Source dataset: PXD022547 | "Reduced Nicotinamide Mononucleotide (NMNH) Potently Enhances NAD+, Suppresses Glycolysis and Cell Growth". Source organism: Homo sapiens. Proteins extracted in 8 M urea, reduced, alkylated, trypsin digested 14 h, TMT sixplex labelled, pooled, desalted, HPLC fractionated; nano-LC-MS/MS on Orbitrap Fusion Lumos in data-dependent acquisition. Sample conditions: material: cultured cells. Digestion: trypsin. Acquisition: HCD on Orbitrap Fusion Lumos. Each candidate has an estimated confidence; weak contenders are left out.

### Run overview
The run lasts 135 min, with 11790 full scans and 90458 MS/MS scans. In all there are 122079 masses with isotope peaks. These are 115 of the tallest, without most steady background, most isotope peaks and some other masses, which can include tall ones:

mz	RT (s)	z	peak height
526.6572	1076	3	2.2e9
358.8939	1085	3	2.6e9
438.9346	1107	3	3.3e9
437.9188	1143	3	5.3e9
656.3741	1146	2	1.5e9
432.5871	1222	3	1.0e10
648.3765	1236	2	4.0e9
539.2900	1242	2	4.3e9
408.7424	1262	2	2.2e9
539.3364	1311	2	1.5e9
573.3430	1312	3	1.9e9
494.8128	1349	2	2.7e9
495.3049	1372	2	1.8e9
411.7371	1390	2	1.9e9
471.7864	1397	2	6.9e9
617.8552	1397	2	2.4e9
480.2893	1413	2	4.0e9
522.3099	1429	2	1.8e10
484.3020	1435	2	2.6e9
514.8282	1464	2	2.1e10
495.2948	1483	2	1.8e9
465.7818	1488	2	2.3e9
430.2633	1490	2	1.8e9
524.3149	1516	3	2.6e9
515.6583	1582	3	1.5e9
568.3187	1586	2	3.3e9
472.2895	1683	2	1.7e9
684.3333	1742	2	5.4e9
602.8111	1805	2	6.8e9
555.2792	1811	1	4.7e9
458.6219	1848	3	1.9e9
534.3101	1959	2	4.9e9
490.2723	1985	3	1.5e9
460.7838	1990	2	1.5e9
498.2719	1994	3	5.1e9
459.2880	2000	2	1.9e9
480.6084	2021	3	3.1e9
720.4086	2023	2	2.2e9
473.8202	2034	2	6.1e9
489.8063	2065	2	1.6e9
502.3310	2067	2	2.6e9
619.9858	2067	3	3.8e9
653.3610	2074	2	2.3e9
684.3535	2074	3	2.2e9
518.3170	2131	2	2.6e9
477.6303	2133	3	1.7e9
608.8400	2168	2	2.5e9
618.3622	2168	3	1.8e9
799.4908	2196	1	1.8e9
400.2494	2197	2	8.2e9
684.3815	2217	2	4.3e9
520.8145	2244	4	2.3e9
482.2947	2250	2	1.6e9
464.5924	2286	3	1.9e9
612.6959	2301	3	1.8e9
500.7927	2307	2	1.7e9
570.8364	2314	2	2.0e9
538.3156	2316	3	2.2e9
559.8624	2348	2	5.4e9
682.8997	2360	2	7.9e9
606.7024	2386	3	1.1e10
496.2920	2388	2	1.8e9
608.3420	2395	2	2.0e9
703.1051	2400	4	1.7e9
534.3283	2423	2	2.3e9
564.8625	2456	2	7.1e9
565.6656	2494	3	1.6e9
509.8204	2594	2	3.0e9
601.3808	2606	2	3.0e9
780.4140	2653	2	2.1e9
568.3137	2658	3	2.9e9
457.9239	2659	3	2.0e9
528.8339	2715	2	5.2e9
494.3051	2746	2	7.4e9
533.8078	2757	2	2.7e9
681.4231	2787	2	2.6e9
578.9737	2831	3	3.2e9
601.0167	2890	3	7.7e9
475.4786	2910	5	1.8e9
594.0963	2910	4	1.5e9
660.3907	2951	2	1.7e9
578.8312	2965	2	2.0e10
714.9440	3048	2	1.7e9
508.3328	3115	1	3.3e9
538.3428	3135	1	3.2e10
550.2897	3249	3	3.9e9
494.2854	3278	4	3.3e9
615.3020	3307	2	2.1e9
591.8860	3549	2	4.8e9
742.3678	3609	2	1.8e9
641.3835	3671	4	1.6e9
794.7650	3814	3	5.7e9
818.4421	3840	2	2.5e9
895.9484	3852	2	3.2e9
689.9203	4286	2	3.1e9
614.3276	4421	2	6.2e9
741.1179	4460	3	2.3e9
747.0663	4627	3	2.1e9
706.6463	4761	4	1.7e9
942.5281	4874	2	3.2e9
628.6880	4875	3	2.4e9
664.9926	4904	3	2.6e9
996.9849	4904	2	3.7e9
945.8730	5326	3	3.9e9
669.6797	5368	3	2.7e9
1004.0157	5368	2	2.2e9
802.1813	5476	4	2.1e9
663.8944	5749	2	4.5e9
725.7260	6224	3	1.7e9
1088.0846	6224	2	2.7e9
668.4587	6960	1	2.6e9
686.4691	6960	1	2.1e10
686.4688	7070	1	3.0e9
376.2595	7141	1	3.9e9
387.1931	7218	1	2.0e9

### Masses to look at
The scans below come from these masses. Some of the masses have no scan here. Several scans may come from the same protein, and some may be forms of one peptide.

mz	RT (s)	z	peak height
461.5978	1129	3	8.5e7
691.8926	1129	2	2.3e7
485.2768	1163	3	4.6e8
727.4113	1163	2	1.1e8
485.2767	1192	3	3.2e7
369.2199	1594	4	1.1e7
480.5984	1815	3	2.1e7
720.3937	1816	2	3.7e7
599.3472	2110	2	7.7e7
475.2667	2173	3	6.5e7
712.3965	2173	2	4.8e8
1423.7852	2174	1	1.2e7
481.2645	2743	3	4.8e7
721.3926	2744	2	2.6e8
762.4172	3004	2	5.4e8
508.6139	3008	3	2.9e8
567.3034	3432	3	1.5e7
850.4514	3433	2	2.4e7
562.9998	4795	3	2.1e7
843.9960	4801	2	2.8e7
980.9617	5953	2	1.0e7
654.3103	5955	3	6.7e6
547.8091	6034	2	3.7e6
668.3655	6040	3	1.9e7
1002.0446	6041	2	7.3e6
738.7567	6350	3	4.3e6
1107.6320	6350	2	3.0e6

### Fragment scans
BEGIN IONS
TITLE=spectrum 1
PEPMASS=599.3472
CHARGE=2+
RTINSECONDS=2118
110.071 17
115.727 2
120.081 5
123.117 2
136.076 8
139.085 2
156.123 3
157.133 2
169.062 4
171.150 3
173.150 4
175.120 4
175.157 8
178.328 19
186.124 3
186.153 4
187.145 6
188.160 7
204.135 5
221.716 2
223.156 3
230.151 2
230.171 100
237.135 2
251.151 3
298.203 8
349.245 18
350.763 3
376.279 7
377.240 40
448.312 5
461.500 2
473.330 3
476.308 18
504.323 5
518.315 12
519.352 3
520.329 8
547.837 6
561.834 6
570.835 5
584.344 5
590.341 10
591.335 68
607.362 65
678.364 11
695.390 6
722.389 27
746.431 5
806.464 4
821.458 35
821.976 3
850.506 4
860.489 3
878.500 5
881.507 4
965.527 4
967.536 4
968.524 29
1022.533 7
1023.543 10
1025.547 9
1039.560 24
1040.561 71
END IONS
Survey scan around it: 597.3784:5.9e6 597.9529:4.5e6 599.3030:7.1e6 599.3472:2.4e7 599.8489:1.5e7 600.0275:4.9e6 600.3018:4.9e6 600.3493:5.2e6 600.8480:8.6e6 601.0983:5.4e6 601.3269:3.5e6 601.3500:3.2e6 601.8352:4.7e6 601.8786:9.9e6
Ion assignments: y3+ at 520.329, y4+ at 607.362, y5+ at 722.389, y6+ at 821.458, b1+ at 377.240, b2+ at 476.308, b3+ at 591.335, b4+ at 678.364, b5++ at 518.315, b6++ at 561.834, a1+ at 349.245, a2+ at 448.312, precursor-H2O++ at 590.341, imm. F at 120.081, tag ion at 230.171
Candidates: {"(tmt)-FVDSK(tmt)SG": "near certain"}

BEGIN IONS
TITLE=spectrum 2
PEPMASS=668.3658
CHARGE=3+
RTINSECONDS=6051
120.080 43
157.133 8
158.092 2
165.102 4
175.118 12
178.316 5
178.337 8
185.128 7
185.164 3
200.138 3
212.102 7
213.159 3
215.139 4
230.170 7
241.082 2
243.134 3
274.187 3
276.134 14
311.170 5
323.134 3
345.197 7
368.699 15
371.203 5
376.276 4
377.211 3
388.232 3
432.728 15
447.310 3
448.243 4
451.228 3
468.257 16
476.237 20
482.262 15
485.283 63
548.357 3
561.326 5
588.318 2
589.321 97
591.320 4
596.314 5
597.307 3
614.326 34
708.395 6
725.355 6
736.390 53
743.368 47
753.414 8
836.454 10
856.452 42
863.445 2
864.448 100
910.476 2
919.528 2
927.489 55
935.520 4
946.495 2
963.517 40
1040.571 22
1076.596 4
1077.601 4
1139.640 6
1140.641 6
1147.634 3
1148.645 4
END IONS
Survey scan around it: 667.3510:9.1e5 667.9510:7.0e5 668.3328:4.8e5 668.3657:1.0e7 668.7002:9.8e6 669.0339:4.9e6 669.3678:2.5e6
Ion assignments: y1+ at 175.118, y2+ at 274.187, y3+ at 388.232, y4+ at 485.283, y5+ at 614.326, y6+ at 743.368, y7+ at 856.452, y8+ at 927.489, y9+ at 1040.571, y10+ at 1139.640, b1+ at 345.197, b2+ at 476.237, b3+ at 589.321, b4+ at 736.390, b5+ at 864.448, b6+ at 963.517, b7+ at 1076.596, b8+ at 1147.634, y1-NH3+ at 158.092, y3-NH3+ at 371.203, y4-NH3+ at 468.257, y5-H2O+ at 596.314, y6-H2O+ at 725.355, b6-NH3+ at 946.495, a2+ at 448.243, a3+ at 561.326, a4+ at 708.395, a5+ at 836.454, a6+ at 935.520, int(LA-CO) at 157.133, int(LA) at 185.128, int(VL-CO) at 185.164, int(PN) at 212.102, int(VL) at 213.159, int(LE-CO) at 215.139, int(LE) at 243.134, int(FQ) at 276.134, int(PNV) at 311.170, imm. F at 120.080, tag ion at 230.170, b7+ M+1 at 1077.601, y10+ M+1 at 1140.641, b8+ M+1 at 1148.645
Candidates: {"(tmt)-DMLFQVLALEEPNVR": "near certain"}

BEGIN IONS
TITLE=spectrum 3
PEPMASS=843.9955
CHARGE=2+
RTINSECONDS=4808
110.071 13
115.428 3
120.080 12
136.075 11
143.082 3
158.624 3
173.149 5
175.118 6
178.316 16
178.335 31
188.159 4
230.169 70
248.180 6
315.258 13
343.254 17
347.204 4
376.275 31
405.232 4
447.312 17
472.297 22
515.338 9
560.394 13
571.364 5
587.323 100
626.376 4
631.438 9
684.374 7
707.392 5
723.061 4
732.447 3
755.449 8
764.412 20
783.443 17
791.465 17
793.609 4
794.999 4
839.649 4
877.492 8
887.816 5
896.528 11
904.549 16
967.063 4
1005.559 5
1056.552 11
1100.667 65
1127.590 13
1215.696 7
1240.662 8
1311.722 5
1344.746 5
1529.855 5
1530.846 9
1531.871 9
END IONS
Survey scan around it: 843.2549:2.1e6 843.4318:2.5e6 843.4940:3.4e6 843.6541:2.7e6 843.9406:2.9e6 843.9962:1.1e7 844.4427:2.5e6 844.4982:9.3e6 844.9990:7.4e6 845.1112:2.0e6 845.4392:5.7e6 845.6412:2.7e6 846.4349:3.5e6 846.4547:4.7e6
Ion assignments: y1+ at 376.275, y2+ at 447.312, y3+ at 560.394, y4+ at 631.438, y5+ at 791.465, y6+ at 904.549, y8+ at 1100.667, y9+ at 1215.696, y10+ at 1344.746, b1+ at 343.254, b2+ at 472.297, b3+ at 587.323, b4+ at 684.374, b5+ at 783.443, b6+ at 896.528, b7+ at 1056.552, b8+ at 1127.590, b10+ at 1311.722, a1+ at 315.258, a5+ at 755.449, tag ion at 230.169
Candidates: {"(tmt)-LEDPVLC(cam)ALAK(tmt)": "near certain"}

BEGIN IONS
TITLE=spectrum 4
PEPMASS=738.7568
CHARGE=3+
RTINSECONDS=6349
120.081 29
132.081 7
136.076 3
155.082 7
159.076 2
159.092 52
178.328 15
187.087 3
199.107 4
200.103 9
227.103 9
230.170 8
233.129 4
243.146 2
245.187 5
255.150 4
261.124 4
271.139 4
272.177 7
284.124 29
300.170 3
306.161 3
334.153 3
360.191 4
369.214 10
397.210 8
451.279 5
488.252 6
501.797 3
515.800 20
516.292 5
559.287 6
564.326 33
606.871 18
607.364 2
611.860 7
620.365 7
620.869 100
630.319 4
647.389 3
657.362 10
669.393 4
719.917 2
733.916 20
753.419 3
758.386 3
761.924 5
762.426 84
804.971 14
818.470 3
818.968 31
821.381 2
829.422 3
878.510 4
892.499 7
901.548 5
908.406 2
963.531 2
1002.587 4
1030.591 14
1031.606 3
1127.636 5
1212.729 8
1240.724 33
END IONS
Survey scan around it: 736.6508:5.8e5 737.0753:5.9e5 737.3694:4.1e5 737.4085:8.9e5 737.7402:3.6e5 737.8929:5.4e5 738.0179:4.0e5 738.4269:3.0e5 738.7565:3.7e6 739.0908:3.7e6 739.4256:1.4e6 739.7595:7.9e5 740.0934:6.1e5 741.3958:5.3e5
Ion assignments: y2+ at 245.187, b5+ at 901.548, b5++ at 451.279, b6+ at 1030.591, b6++ at 515.800, b7+ at 1127.636, b7++ at 564.326, b8+ at 1240.724, b8++ at 620.869, b9++ at 669.393, b10++ at 733.916, b11++ at 762.426, b12++ at 818.968, b13++ at 892.499, b8-H2O++ at 611.860, b11-H2O++ at 753.419, a8+ at 1212.729, int(EP-CO) at 199.107, int(EP) at 227.103, int(WL-CO) at 272.177, int(PEG) at 284.124, int(WL) at 300.170, int(FW-CO) at 306.161, int(FW) at 334.153, int(LPEG) at 397.210, imm. F at 120.081, imm. W at 159.092, tag ion at 230.170
Candidates: {"(tmt)-AK(tmt)GGEEPLPEGLFWLL": "near certain"}

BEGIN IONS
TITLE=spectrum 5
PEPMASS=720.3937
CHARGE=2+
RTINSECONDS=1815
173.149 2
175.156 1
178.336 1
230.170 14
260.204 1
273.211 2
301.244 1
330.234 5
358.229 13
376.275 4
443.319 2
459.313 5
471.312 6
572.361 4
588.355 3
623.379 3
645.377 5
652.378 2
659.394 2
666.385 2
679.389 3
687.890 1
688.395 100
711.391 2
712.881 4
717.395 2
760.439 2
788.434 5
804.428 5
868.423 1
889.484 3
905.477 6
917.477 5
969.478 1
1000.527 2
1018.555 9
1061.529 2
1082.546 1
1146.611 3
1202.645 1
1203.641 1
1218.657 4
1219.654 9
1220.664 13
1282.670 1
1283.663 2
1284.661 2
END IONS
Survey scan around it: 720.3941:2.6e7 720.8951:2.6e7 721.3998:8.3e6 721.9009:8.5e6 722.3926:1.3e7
Ion assignments: y1+ at 376.275, y5+ at 868.423, y6+ at 969.478, b1+ at 358.229, b2+ at 471.312, b3+ at 572.361, b4+ at 659.394, b5+ at 788.434, b6+ at 917.477, y2-CH4SO+ at 459.313, y3-CH4SO+ at 588.355, y4-CH4SO+ at 717.395, y5-CH4SO+ at 804.428, y6-CH4SO+ at 905.477, y7-CH4SO+ at 1018.555, a1+ at 330.234, a2+ at 443.319, a5+ at 760.439, a6+ at 889.484, precursor-CH4SO++ at 688.395, precursor-H2O++ at 711.391, tag ion at 230.170
Candidates: {"(tmt)-QLTSEEM(ox)K(tmt)": "near certain"}

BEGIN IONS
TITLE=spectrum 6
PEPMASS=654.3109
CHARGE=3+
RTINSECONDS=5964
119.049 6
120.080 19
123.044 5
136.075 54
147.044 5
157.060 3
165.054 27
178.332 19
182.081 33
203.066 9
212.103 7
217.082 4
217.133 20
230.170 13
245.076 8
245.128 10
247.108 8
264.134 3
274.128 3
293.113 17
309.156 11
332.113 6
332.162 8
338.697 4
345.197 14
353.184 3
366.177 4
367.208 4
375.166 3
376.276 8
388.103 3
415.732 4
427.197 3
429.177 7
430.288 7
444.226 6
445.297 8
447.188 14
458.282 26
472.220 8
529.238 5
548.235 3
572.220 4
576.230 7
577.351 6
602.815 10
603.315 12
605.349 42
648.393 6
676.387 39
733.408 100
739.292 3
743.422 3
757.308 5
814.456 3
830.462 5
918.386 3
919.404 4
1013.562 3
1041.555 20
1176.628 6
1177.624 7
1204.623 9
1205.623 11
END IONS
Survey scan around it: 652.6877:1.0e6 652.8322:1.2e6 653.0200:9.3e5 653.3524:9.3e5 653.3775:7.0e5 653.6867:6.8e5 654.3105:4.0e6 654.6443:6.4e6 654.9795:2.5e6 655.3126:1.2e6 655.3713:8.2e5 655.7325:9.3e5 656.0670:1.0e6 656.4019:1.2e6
Ion assignments: y1+ at 182.081, y6+ at 757.308, b1+ at 345.197, b2+ at 458.282, b3+ at 605.349, b4+ at 676.387, b5+ at 733.408, b6+ at 830.462, b8+ at 1041.555, b9+ at 1204.623, y2-H2O+ at 293.113, y6-H2O+ at 739.292, a2+ at 430.288, a3+ at 577.351, a4+ at 648.393, a8+ at 1013.562, a9+ at 1176.628, int(SD) at 203.066, int(PN) at 212.103, int(DE-CO) at 217.082, int(PF-CO) at 217.133, int(DE) at 245.076, int(PF) at 245.128, int(PPN) at 309.156, int(PFS) at 332.162, int(GPPN) at 366.177, int(PNY) at 375.166, int(PFSD) at 447.188, int(PPNY) at 472.220, int(PFSDE) at 576.230, imm. F at 120.080, imm. Y at 136.075, tag ion at 230.170, a9+ M+1 at 1177.624, b9+ M+1 at 1205.623
Candidates: {"(tmt)-DIFAGPPNYPFSDEY": "near certain"}

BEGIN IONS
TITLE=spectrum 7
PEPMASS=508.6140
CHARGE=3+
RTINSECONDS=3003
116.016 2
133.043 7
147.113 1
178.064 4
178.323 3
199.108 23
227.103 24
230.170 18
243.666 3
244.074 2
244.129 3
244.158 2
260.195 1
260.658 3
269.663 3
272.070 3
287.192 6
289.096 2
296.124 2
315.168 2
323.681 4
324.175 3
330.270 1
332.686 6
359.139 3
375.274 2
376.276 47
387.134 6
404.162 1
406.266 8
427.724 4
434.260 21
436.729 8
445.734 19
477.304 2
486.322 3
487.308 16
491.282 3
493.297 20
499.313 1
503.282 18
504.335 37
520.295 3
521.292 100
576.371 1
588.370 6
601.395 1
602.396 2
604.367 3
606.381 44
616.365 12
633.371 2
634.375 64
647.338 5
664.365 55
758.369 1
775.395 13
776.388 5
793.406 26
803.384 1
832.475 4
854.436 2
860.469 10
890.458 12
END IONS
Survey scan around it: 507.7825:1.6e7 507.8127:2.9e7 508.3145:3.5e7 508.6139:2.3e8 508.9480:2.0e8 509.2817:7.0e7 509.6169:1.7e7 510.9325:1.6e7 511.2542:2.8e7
Ion assignments: y1+ at 376.276, y2+ at 504.335, y3+ at 664.365, y3++ at 332.686, y4+ at 793.406, y5+ at 890.458, y5++ at 445.734, b1+ at 287.192, b2+ at 434.260, b3+ at 521.292, b4+ at 634.375, b6+ at 860.469, y2-H2O+ at 486.322, y2-NH3+ at 487.308, y2-NH3++ at 244.158, y3-NH3+ at 647.338, y3-NH3++ at 324.175, y4-H2O+ at 775.395, y4-NH3+ at 776.388, y5-H2O++ at 436.729, b3-H2O+ at 503.282, b4-H2O+ at 616.365, a2+ at 406.266, a3+ at 493.297, a4+ at 606.381, a6+ at 832.475, int(PE-CO) at 199.108, int(PE) at 227.103, int(C(cam)Q) at 289.096, int(PEC(cam)) at 387.134, imm. C(cam) at 133.043, tag ion at 230.170
Candidates: {"(tmt)-GFSIPEC(cam)QK(tmt)": "near certain"}

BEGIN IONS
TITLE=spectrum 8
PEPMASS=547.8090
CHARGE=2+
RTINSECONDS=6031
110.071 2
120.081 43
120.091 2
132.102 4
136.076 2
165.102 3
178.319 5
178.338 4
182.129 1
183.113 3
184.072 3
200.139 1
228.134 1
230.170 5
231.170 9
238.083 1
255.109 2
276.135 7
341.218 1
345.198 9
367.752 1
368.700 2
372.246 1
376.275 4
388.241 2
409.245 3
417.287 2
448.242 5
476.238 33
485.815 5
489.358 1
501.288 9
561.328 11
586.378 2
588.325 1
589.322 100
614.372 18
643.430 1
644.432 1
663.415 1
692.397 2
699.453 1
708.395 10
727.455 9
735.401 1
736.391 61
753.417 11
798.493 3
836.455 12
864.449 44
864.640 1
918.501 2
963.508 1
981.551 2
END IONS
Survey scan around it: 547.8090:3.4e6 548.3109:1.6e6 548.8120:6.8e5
Against scan 2, the neutral mass is about 908.47 Da lighter. Recurring here: that scan's b1+, b2+, b3+, b4+ and b5+. Moved by the same mass: scan 2's y9+ to 132.102 (y1+ here), y10+ to 231.170 (y2+ here).
Ion assignments: y1+ at 132.102, y2+ at 231.170, b1+ at 345.198, b2+ at 476.238, b3+ at 589.322, b4+ at 736.391, b5+ at 864.449, y3-H2O+ at 341.218, a2+ at 448.242, a3+ at 561.328, a4+ at 708.395, a5+ at 836.455, int(QV-CO) at 200.139, int(QV) at 228.134, int(FQ) at 276.135, imm. F at 120.081, tag ion at 230.170
Candidates: {"(tmt)-DMLFQVL": "near certain"}

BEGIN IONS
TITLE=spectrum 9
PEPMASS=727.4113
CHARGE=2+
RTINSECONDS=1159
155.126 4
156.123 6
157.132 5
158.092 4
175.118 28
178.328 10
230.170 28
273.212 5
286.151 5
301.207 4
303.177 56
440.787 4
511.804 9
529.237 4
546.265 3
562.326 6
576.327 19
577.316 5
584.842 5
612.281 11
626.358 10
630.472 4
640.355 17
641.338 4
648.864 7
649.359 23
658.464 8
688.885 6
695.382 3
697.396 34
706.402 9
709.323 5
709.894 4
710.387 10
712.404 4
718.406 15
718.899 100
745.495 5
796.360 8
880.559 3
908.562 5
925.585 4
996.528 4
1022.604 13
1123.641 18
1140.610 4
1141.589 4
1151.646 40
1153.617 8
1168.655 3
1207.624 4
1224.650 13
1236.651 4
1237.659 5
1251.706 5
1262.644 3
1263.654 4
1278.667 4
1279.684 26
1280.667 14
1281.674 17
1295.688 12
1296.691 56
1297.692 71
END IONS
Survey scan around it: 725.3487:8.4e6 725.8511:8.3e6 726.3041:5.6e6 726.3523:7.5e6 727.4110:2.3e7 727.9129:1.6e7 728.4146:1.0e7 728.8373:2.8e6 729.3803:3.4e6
Ion assignments: y1+ at 175.118, y2+ at 303.177, y4+ at 546.265, y5+ at 709.323, y6+ at 796.360, y7+ at 1153.617, y7++ at 577.316, b1+ at 301.207, b2+ at 658.464, b3+ at 745.495, b4+ at 908.562, b5+ at 1022.604, b5++ at 511.804, b6+ at 1151.646, b6++ at 576.327, b7++ at 640.355, y1-NH3+ at 158.092, y2-NH3+ at 286.151, y4-NH3+ at 529.237, a1+ at 273.212, a2+ at 630.472, precursor-H2O++ at 718.406, precursor-NH3++ at 718.899, tag ion at 230.170
Candidates: {"(tmt)-AK(tmt)SYNEQR": "near certain"}

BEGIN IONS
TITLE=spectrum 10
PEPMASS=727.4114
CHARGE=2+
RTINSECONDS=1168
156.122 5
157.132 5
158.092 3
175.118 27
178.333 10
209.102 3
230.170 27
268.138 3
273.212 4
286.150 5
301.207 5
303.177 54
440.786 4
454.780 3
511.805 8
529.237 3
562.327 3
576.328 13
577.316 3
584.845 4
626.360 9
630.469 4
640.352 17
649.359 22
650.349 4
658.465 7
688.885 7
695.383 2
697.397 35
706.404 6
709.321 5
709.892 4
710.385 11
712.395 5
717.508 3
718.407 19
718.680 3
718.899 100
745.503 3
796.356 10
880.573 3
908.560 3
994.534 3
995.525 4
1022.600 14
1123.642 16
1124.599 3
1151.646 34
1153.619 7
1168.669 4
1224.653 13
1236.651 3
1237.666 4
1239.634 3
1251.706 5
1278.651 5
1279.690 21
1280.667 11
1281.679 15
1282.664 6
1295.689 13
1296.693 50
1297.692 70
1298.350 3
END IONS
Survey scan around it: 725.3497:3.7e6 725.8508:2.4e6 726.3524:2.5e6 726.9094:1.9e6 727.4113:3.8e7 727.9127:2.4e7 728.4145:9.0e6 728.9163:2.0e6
Same precursor as scan 9 and at about the same time. The peaks in common include scan 9's b6++, b7++, y1+, y2+, y5+, y6+, y7+ and y7++.
Ion assignments: y1+ at 175.118, y2+ at 303.177, y5+ at 709.321, y6+ at 796.356, y7+ at 1153.619, y7++ at 577.316, b1+ at 301.207, b2+ at 658.465, b3+ at 745.503, b4+ at 908.560, b4++ at 454.780, b5+ at 1022.600, b5++ at 511.805, b6+ at 1151.646, b6++ at 576.328, b7+ at 1279.690, b7++ at 640.352, y1-NH3+ at 158.092, y2-NH3+ at 286.150, y4-NH3+ at 529.237, a1+ at 273.212, a2+ at 630.469, a3+ at 717.508, a7+ at 1251.706, precursor-H2O++ at 718.407, precursor-NH3++ at 718.899, tag ion at 230.170
Candidates: {"(tmt)-AK(tmt)SYNEQR": "near certain"}

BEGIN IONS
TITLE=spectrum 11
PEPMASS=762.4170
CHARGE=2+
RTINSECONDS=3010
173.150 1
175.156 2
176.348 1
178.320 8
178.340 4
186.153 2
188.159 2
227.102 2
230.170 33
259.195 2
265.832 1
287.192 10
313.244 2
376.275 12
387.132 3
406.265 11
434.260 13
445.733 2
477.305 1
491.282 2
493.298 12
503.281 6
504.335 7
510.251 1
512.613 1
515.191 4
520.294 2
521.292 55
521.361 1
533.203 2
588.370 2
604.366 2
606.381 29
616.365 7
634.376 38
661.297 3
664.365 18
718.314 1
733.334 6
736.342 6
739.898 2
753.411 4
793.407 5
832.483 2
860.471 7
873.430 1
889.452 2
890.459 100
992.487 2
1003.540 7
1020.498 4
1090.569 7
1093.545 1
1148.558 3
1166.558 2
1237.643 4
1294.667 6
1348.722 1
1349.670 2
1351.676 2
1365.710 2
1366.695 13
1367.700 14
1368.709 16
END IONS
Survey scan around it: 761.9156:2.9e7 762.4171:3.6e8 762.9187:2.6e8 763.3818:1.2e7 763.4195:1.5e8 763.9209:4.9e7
The same neutral mass as scan 7, in a different charge state and at about the same time. The peaks in common include scan 7's b4+, b6+, y1+, y2+, y3+, y4+, y5+ and y5++.
Ion assignments: y1+ at 376.275, y2+ at 504.335, y3+ at 664.365, y4+ at 793.407, y5+ at 890.459, y5++ at 445.733, y6+ at 1003.540, y7+ at 1090.569, y8+ at 1237.643, b1+ at 287.192, b2+ at 434.260, b3+ at 521.292, b4+ at 634.376, b6+ at 860.471, b7+ at 1020.498, b8+ at 1148.558, y5-NH3+ at 873.430, b3-H2O+ at 503.281, b4-H2O+ at 616.365, a1+ at 259.195, a2+ at 406.265, a3+ at 493.298, a4+ at 606.381, precursor-H2O++ at 753.411, int(PE) at 227.102, int(PEC(cam)) at 387.132, int(PEC(cam)Q) at 515.191, tag ion at 230.170
Candidates: {"(tmt)-GFSIPEC(cam)QK(tmt)": "near certain"}

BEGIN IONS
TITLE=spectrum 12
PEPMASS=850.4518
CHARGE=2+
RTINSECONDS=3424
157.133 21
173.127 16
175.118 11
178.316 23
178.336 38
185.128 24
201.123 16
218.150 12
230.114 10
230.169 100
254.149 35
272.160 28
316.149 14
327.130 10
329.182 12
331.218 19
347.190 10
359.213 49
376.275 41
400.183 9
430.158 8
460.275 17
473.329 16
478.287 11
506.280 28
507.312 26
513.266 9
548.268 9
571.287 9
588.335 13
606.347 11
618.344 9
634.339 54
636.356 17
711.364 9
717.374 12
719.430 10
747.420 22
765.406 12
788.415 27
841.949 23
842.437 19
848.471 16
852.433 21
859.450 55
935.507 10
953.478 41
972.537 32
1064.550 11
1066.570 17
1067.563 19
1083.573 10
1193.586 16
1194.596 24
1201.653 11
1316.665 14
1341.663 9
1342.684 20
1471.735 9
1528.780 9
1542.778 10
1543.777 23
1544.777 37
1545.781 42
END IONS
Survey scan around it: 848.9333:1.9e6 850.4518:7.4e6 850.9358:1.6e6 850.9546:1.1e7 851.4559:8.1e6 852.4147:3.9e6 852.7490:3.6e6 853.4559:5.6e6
Ion assignments: y1+ at 376.275, y2+ at 507.312, y3+ at 636.356, y4+ at 765.406, y5+ at 852.433, y6+ at 953.478, y7+ at 1066.570, b1+ at 359.213, b2+ at 506.280, b3+ at 634.339, b4+ at 747.420, b5+ at 848.471, b6+ at 935.507, b7+ at 1064.550, b8+ at 1193.586, y3-H2O+ at 618.344, a1+ at 331.218, a2+ at 478.287, a3+ at 606.347, a4+ at 719.430, precursor-NH3++ at 841.949, tag ion at 230.169, b8+ M+1 at 1194.596
Candidates: {"(tmt)-EFQLTSEEMK(tmt)": "near certain"}

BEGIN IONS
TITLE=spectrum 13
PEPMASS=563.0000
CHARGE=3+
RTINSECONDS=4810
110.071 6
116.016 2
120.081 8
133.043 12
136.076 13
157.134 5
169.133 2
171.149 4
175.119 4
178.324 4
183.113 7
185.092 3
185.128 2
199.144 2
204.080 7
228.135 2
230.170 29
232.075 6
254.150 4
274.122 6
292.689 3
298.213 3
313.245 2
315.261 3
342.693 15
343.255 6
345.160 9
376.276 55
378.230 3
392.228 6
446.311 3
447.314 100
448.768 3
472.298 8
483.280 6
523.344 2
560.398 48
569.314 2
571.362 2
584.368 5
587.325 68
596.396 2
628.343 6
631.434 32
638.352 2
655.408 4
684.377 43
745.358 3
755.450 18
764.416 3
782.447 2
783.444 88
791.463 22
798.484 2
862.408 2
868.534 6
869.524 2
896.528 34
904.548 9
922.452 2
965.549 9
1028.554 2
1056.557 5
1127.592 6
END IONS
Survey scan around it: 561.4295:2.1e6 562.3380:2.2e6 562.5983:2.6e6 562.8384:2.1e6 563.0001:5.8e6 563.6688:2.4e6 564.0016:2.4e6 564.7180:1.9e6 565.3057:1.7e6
Same neutral mass as scan 3, at another charge and at about the same time. Recurring here: that scan's b7+, b8+, y1+, y2+, y3+, y4+, y5+ and y6+.
Ion assignments: y1+ at 376.276, y2+ at 447.314, y3+ at 560.398, y4+ at 631.434, y5+ at 791.463, y6+ at 904.548, b1+ at 343.255, b2+ at 472.298, b3+ at 587.325, b4+ at 684.377, b5+ at 783.444, b6+ at 896.528, b7+ at 1056.557, b8+ at 1127.592, b3-H2O+ at 569.314, a1+ at 315.261, a5+ at 755.450, a6+ at 868.534, int(AL-CO) at 157.134, int(AL) at 185.128, int(C(cam)A-CO) at 204.080, int(C(cam)A) at 232.075, int(LC(cam)) at 274.122, int(LC(cam)A) at 345.160, imm. C(cam) at 133.043, tag ion at 230.170
Candidates: {"(tmt)-LEDPVLC(cam)ALAK(tmt)": "near certain"}

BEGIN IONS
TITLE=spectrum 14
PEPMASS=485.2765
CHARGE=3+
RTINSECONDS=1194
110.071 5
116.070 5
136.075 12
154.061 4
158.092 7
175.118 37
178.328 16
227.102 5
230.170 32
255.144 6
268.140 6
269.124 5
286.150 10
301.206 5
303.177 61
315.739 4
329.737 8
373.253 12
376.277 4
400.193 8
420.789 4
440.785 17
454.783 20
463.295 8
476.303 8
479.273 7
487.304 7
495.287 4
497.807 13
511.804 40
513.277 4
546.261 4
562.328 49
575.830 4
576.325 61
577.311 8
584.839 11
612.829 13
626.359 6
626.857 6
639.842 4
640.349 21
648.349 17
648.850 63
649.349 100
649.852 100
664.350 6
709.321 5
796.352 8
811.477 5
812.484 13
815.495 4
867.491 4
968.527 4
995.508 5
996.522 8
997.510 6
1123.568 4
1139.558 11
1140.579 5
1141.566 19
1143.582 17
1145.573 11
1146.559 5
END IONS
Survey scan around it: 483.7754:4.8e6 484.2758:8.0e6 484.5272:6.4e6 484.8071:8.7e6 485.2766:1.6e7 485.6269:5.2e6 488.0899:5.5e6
The same neutral mass as scan 9, in a different charge state. Recurring here: scan 9's b6++, b7++, y1+, y2+, y4+, y5+, y6+ and y7++.
Ion assignments: y1+ at 175.118, y2+ at 303.177, y4+ at 546.261, y5+ at 709.321, y6+ at 796.352, y7++ at 577.311, b1+ at 301.206, b2++ at 329.737, b3++ at 373.253, b4++ at 454.783, b5++ at 511.804, b6++ at 576.325, b7++ at 640.349, y1-NH3+ at 158.092, y2-NH3+ at 286.150, precursor-H2O+++ at 479.273, imm. Y at 136.075, tag ion at 230.170
Candidates: {"(tmt)-AK(tmt)SYNEQR": "near certain"}

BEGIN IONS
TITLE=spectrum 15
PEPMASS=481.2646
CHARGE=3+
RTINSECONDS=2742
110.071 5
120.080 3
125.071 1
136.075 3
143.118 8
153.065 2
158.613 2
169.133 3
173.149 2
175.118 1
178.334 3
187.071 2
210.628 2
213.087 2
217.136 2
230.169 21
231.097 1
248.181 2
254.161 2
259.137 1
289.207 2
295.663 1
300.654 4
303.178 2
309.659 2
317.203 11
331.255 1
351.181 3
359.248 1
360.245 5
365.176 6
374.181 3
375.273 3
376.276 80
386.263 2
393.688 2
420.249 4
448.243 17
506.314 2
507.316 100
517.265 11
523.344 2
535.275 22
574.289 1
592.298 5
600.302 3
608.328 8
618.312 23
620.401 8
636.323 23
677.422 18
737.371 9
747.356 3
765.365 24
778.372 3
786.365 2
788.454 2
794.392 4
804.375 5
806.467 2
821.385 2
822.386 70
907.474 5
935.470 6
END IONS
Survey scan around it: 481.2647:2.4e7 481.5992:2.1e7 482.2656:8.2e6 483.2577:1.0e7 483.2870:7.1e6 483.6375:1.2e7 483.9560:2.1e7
Ion assignments: y1+ at 376.276, y2+ at 507.316, y2++ at 254.161, y3+ at 620.401, y4+ at 677.422, y5+ at 806.467, y6+++ at 303.178, b1+ at 317.203, b2+ at 448.243, b3+ at 535.275, b4+ at 636.323, b5+ at 765.365, b6+ at 822.386, b7+ at 935.470, y1-NH3+ at 359.248, y5-H2O+ at 788.454, b3-H2O+ at 517.265, b4-H2O+ at 618.312, b5-H2O+ at 747.356, b6-H2O+ at 804.375, a1+ at 289.207, a2+ at 420.249, a4+ at 608.328, a5+ at 737.371, a6+ at 794.392, a7+ at 907.474, int(EG) at 187.071, int(TE-H2O) at 213.087, int(TE) at 231.097, tag ion at 230.169
Candidates: {"(tmt)-SMSTEGLMK(tmt)": "near certain"}

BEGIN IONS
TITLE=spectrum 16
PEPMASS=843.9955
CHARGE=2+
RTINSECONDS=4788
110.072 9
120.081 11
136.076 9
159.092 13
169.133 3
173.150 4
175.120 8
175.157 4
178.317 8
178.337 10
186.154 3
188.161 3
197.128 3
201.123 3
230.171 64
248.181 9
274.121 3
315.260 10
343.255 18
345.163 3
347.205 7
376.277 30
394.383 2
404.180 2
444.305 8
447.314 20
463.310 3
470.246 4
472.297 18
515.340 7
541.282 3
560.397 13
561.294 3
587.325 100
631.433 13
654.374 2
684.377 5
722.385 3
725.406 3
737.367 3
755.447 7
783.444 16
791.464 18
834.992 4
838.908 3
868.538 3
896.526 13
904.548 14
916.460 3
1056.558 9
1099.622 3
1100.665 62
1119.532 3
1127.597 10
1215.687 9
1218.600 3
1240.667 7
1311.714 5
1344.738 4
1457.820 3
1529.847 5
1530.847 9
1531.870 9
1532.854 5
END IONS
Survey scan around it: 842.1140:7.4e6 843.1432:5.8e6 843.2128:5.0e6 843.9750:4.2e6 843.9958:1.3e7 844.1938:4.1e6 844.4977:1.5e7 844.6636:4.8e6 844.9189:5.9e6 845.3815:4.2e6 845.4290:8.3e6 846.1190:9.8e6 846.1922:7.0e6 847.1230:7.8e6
Same precursor as scan 3 and at about the same time. Shared peaks include that scan's y2+, y3+, y4+, y5+, y6+, y8+, y9+ and y10+.
Ion assignments: y1+ at 376.277, y2+ at 447.314, y3+ at 560.397, y4+ at 631.433, y5+ at 791.464, y6+ at 904.548, y8+ at 1100.665, y9+ at 1215.687, y10+ at 1344.738, b1+ at 343.255, b2+ at 472.297, b3+ at 587.325, b4+ at 684.377, b5+ at 783.444, b6+ at 896.526, b7+ at 1056.558, b8+ at 1127.597, b10+ at 1311.714, a1+ at 315.260, a2+ at 444.305, a5+ at 755.447, a6+ at 868.538, precursor-H2O++ at 834.992, int(PV-CO) at 169.133, int(PV) at 197.128, int(LC(cam)) at 274.121, int(PVLC(cam)) at 470.246, int(PVLC(cam)A) at 541.282, tag ion at 230.171
Candidates: {"(tmt)-LEDPVLC(cam)ALAK(tmt)": "near certain"}

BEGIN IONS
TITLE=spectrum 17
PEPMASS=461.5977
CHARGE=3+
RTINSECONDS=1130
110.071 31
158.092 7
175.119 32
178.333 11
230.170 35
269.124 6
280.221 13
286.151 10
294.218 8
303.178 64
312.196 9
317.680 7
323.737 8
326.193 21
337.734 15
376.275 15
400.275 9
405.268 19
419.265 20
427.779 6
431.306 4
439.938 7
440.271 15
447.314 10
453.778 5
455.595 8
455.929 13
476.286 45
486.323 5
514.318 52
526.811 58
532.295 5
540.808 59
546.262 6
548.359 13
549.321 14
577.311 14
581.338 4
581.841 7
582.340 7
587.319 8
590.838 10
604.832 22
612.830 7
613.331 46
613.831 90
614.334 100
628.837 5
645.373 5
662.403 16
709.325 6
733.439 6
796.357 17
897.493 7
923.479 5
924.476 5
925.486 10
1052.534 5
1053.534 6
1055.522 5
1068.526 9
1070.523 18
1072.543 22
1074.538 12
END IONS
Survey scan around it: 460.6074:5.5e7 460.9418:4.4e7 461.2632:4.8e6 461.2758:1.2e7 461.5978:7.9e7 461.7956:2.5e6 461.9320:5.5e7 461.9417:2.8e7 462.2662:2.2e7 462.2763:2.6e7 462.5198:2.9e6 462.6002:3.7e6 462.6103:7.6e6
Against scan 14, the neutral mass is about 71.04 Da lighter. The peaks in common include that scan's y1+, y2+, y4+, y5+ and y6+. Moved by the same mass, divided by the ion's charge: that scan's b2++ to 294.218 (b1++ here), b3++ to 337.734 (b2++ here), b4++ to 419.265 (b3++ here), b5++ to 476.286 (b4++ here), b6++ to 540.808 (b5++ here).
Ion assignments: y1+ at 175.119, y2+ at 303.178, y4+ at 546.262, y5+ at 709.325, y6+ at 796.357, b1++ at 294.218, b2++ at 337.734, b3++ at 419.265, b4++ at 476.286, b5++ at 540.808, b6++ at 604.832, y1-NH3+ at 158.092, y2-NH3+ at 286.151, b5-NH3++ at 532.295, precursor-H2O+++ at 455.595, tag ion at 230.170, precursor-H2O+++ M+1 at 455.929
Candidates: {"(tmt)-K(tmt)SYNEQR": "near certain"}

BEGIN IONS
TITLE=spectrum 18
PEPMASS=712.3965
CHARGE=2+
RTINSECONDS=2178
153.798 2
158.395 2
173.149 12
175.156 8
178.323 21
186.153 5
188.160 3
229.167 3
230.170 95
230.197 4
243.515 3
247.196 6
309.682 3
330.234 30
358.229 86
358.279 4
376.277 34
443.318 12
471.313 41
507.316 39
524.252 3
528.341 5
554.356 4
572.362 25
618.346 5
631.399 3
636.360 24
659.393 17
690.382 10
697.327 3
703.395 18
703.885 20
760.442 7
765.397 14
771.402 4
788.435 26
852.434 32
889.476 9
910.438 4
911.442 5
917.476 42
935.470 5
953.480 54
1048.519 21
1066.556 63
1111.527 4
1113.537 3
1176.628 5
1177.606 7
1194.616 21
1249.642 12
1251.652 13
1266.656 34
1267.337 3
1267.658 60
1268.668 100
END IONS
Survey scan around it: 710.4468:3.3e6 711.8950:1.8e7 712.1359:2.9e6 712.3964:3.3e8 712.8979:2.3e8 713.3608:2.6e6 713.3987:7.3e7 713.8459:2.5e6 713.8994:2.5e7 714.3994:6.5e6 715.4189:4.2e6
Relative to scan 5, the neutral mass is about 15.99 Da lighter. The peaks in common include scan 5's b1+, b2+, b3+, b4+, b5+, b6+ and y1+. Shifted by that mass: scan 5's y5+ to 852.434, y6+ to 953.480.
Ion assignments: y1+ at 376.277, y2+ at 507.316, y3+ at 636.360, y4+ at 765.397, y5+ at 852.434, y6+ at 953.480, y7+ at 1066.556, b1+ at 358.229, b2+ at 471.313, b3+ at 572.362, b4+ at 659.393, b5+ at 788.435, b6+ at 917.476, b7+ at 1048.519, y3-H2O+ at 618.346, y6-H2O+ at 935.470, b5-NH3+ at 771.402, a1+ at 330.234, a2+ at 443.318, a4+ at 631.399, a5+ at 760.442, precursor-H2O++ at 703.395, precursor-NH3++ at 703.885, tag ion at 230.170
Candidates: {"(tmt)-QLTSEEMK(tmt)": "near certain"}

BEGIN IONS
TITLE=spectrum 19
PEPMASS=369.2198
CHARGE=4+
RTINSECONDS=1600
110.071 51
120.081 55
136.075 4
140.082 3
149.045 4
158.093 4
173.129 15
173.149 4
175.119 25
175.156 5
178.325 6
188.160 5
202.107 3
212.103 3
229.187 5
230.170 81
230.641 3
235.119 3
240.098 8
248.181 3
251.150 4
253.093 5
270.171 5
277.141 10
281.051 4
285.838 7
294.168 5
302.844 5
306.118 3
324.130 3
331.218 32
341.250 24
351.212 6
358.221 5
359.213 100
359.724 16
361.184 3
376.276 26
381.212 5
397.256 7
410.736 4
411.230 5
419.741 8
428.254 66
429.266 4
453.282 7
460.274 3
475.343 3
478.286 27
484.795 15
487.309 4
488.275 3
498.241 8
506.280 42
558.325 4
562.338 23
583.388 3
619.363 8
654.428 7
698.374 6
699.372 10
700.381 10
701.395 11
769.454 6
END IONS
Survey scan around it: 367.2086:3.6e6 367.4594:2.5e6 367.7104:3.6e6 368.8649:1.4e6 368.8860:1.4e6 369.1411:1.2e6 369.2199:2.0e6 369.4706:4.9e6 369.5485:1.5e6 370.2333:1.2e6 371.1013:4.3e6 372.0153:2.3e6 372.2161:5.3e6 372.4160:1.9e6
Ion assignments: y1+ at 376.276, y3+ at 562.338, y4++ at 359.724, y5++ at 428.254, y5+++ at 285.838, y6++ at 484.795, y7++ at 558.325, b1+ at 359.213, b2+ at 506.280, b3+ at 619.363, y2-H2O+ at 487.309, y4-NH3++ at 351.212, y5-NH3++ at 419.741, b2-H2O+ at 488.275, a1+ at 331.218, a2+ at 478.286, int(LH) at 251.150, int(HR) at 294.168, imm. H at 110.071, imm. F at 120.081, tag ion at 230.170
Candidates: {"(tmt)-EFLHRGEK(tmt)": "near certain"}

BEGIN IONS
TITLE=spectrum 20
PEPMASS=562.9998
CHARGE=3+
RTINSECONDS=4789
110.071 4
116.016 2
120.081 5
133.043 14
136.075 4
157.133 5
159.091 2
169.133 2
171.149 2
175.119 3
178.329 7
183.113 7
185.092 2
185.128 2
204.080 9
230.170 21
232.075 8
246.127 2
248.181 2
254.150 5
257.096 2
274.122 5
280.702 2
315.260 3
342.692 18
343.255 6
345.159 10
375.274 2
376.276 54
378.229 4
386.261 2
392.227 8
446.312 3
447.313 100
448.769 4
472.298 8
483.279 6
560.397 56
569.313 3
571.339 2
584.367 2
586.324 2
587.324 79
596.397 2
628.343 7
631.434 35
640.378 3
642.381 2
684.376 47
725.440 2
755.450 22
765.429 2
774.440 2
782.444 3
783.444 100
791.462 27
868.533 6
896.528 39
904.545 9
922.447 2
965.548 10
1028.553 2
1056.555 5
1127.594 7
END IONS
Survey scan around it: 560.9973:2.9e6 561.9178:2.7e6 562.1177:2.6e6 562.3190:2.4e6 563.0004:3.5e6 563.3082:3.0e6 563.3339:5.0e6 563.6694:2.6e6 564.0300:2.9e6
The same precursor as scan 13 and at about the same time. Recurring here: scan 13's b7+, b8+, y1+, y2+, y3+, y4+, y5+ and y6+.
Ion assignments: y1+ at 376.276, y2+ at 447.313, y3+ at 560.397, y3++ at 280.702, y4+ at 631.434, y5+ at 791.462, y6+ at 904.545, b1+ at 343.255, b2+ at 472.298, b3+ at 587.324, b4+ at 684.376, b5+ at 783.444, b6+ at 896.528, b7+ at 1056.555, b8+ at 1127.594, y5-NH3+ at 774.440, b3-H2O+ at 569.313, b5-H2O+ at 765.429, a1+ at 315.260, a5+ at 755.450, a6+ at 868.533, int(AL-CO) at 157.133, int(AL) at 185.128, int(C(cam)A-CO) at 204.080, int(C(cam)A) at 232.075, int(LC(cam)-CO) at 246.127, int(LC(cam)) at 274.122, int(LC(cam)A) at 345.159, imm. C(cam) at 133.043, tag ion at 230.170
Candidates: {"(tmt)-LEDPVLC(cam)ALAK(tmt)": "near certain"}

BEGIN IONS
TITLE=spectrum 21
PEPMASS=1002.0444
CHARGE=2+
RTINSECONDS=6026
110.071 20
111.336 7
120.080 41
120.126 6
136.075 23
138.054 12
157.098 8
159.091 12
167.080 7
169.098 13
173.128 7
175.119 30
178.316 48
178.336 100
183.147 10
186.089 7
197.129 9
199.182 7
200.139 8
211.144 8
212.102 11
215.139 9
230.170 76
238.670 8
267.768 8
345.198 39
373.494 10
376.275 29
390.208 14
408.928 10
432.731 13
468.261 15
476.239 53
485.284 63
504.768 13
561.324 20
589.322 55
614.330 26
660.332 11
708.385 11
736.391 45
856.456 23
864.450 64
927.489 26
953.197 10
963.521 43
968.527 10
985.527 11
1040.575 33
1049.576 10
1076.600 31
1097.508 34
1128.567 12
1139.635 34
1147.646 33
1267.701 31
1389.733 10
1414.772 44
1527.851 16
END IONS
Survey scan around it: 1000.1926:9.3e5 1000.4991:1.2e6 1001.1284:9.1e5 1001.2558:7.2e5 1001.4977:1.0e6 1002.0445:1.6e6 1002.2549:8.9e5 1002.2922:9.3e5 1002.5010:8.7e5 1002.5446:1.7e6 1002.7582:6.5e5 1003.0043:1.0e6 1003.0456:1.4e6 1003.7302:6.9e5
The same neutral mass as scan 2, in a different charge state and at about the same time. Shared peaks include scan 2's b8+, y1+, y4+, y5+, y7+, y8+, y9+ and y10+.
Ion assignments: y1+ at 175.119, y4+ at 485.284, y5+ at 614.330, y7+ at 856.456, y8+ at 927.489, y9+ at 1040.575, y10+ at 1139.635, y11+ at 1267.701, y12+ at 1414.772, y13+ at 1527.851, b1+ at 345.198, b2+ at 476.239, b3+ at 589.322, b4+ at 736.391, b5+ at 864.450, b6+ at 963.521, b7+ at 1076.600, b8+ at 1147.646, y4-NH3+ at 468.261, a3+ at 561.324, int(PN) at 212.102, imm. F at 120.080, tag ion at 230.170
Candidates: {"(tmt)-DMLFQVLALEEPNVR": "near certain"}

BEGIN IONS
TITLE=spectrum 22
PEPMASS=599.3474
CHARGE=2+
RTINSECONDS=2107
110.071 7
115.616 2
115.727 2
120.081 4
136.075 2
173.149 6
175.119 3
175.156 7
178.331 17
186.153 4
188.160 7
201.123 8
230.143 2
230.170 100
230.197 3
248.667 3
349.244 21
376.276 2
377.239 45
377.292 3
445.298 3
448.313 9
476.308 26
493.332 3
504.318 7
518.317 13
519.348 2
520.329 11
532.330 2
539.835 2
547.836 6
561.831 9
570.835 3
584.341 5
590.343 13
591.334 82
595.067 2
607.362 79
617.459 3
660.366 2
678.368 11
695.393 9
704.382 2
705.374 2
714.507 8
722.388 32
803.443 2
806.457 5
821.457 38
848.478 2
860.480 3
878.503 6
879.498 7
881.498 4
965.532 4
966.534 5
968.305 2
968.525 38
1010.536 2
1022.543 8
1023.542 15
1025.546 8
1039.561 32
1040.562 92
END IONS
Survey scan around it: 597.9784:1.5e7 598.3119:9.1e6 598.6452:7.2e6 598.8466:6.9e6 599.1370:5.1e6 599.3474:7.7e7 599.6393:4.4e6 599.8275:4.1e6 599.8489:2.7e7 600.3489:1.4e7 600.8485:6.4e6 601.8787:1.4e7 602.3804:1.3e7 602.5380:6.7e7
The same precursor as scan 1 and at about the same time. Shared peaks include scan 1's b3+, b4+, b5++, b6++, y3+, y4+, y5+ and y6+.
Ion assignments: y3+ at 520.329, y4+ at 607.362, y5+ at 722.388, y6+ at 821.457, b1+ at 377.239, b2+ at 476.308, b3+ at 591.334, b4+ at 678.368, b5++ at 518.317, b6++ at 561.831, y5-H2O+ at 704.382, y6-H2O+ at 803.443, a1+ at 349.244, a2+ at 448.313, precursor-H2O++ at 590.343, int(SK(tmt)) at 445.298, int(SK(tmt)S) at 532.330, imm. F at 120.081, tag ion at 230.170
Candidates: {"(tmt)-FVDSK(tmt)SG": "near certain"}

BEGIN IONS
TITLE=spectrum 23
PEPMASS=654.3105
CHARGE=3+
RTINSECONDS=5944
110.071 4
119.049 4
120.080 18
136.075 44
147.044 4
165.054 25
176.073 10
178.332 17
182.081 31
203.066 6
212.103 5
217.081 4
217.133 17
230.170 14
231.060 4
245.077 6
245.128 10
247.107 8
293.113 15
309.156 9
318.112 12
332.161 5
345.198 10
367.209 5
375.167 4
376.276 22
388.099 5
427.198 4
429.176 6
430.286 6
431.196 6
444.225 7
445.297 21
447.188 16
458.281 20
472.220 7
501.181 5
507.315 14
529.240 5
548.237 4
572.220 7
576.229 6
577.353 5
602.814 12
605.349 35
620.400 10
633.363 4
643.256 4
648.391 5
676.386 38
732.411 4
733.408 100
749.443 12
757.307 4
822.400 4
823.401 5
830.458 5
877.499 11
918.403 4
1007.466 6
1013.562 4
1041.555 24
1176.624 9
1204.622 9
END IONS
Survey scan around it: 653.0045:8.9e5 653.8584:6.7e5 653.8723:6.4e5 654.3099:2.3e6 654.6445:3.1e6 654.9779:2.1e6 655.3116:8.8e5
Same precursor as scan 6 and at about the same time. The peaks in common include scan 6's b3+, b4+, b5+, b6+, b8+, b9+, y1+ and y6+.
Ion assignments: y1+ at 182.081, y6+ at 757.307, b1+ at 345.198, b2+ at 458.281, b3+ at 605.349, b4+ at 676.386, b5+ at 733.408, b6+ at 830.458, b8+ at 1041.555, b9+ at 1204.622, y2-H2O+ at 293.113, a2+ at 430.286, a3+ at 577.353, a4+ at 648.391, a8+ at 1013.562, a9+ at 1176.624, int(SD) at 203.066, int(PN) at 212.103, int(DE-CO) at 217.081, int(PF-CO) at 217.133, int(DE) at 245.077, int(PF) at 245.128, int(PPN) at 309.156, int(PFS) at 332.161, int(PNY) at 375.167, int(PFSD) at 447.188, int(PPNY) at 472.220, int(PFSDE) at 576.229, imm. F at 120.080, imm. Y at 136.075, tag ion at 230.170
Candidates: {"(tmt)-DIFAGPPNYPFSDEY": "near certain"}

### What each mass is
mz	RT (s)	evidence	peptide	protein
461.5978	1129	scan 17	(tmt)-K(tmt)SYNEQR	AKR1C1 (or a close relative)
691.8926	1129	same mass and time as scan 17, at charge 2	(tmt)-K(tmt)SYNEQR	AKR1C1 (or a close relative)
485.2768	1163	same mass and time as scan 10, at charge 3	(tmt)-AK(tmt)SYNEQR	AKR1C1 (or a close relative)
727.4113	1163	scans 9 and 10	(tmt)-AK(tmt)SYNEQR	AKR1C1 (or a close relative)
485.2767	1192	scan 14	(tmt)-AK(tmt)SYNEQR	AKR1C1 (or a close relative)
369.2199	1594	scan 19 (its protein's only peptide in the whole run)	(tmt)-EFLHRGEK(tmt)	HTRA2 (rests on one peptide)
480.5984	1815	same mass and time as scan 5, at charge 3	(tmt)-QLTSEEM(ox)K(tmt)	AKR1C1 (or a close relative)
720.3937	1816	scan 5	(tmt)-QLTSEEM(ox)K(tmt)	AKR1C1 (or a close relative)
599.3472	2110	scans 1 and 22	(tmt)-FVDSK(tmt)SG	CS
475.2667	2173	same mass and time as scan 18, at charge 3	(tmt)-QLTSEEMK(tmt)	AKR1C1 (or a close relative)
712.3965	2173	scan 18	(tmt)-QLTSEEMK(tmt)	AKR1C1 (or a close relative)
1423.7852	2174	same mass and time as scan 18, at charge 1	(tmt)-QLTSEEMK(tmt)	AKR1C1 (or a close relative)
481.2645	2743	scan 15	(tmt)-SMSTEGLMK(tmt)	CS
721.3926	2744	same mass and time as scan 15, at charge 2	(tmt)-SMSTEGLMK(tmt)	CS
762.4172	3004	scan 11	(tmt)-GFSIPEC(cam)QK(tmt)	CS
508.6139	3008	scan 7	(tmt)-GFSIPEC(cam)QK(tmt)	CS
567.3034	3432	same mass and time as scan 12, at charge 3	(tmt)-EFQLTSEEMK(tmt)	AKR1C1 (or a close relative)
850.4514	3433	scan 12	(tmt)-EFQLTSEEMK(tmt)	AKR1C1 (or a close relative)
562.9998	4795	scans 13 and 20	(tmt)-LEDPVLC(cam)ALAK(tmt)	AKR1C1 (or a close relative)
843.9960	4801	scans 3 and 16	(tmt)-LEDPVLC(cam)ALAK(tmt)	AKR1C1 (or a close relative)
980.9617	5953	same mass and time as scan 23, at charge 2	(tmt)-DIFAGPPNYPFSDEY	AKR1C1 (or a close relative)
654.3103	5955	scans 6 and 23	(tmt)-DIFAGPPNYPFSDEY	AKR1C1 (or a close relative)
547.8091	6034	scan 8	(tmt)-DMLFQVL	SPR
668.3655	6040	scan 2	(tmt)-DMLFQVLALEEPNVR	SPR
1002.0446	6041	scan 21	(tmt)-DMLFQVLALEEPNVR	SPR
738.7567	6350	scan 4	(tmt)-AK(tmt)GGEEPLPEGLFWLL	CS
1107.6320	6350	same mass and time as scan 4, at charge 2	(tmt)-AK(tmt)GGEEPLPEGLFWLL	CS

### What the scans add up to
- Scans 1, 4, 7, 11, 15 and 22: 4 peptides of Citrate synthase, mitochondrial (CS, O75390). These scans cover residues 95-103, 108-123 and 451-466 of its 466 residues.
- Scans 2, 8 and 21: 2 peptides of Sepiapterin reductase (SPR, P35270). These scans cover residues 178-192 of its 261 residues.
- Scans 3, 5, 6, 9, 10, 12, 13, 14, 16, 17, 18, 20 and 23: 6 peptides of Aldo-keto reductase family 1 member C1 (AKR1C1, Q04828). These scans cover residues 236-246, 269-276, 285-294 and 309-323 of its 323 residues. Each could also come from a close relative.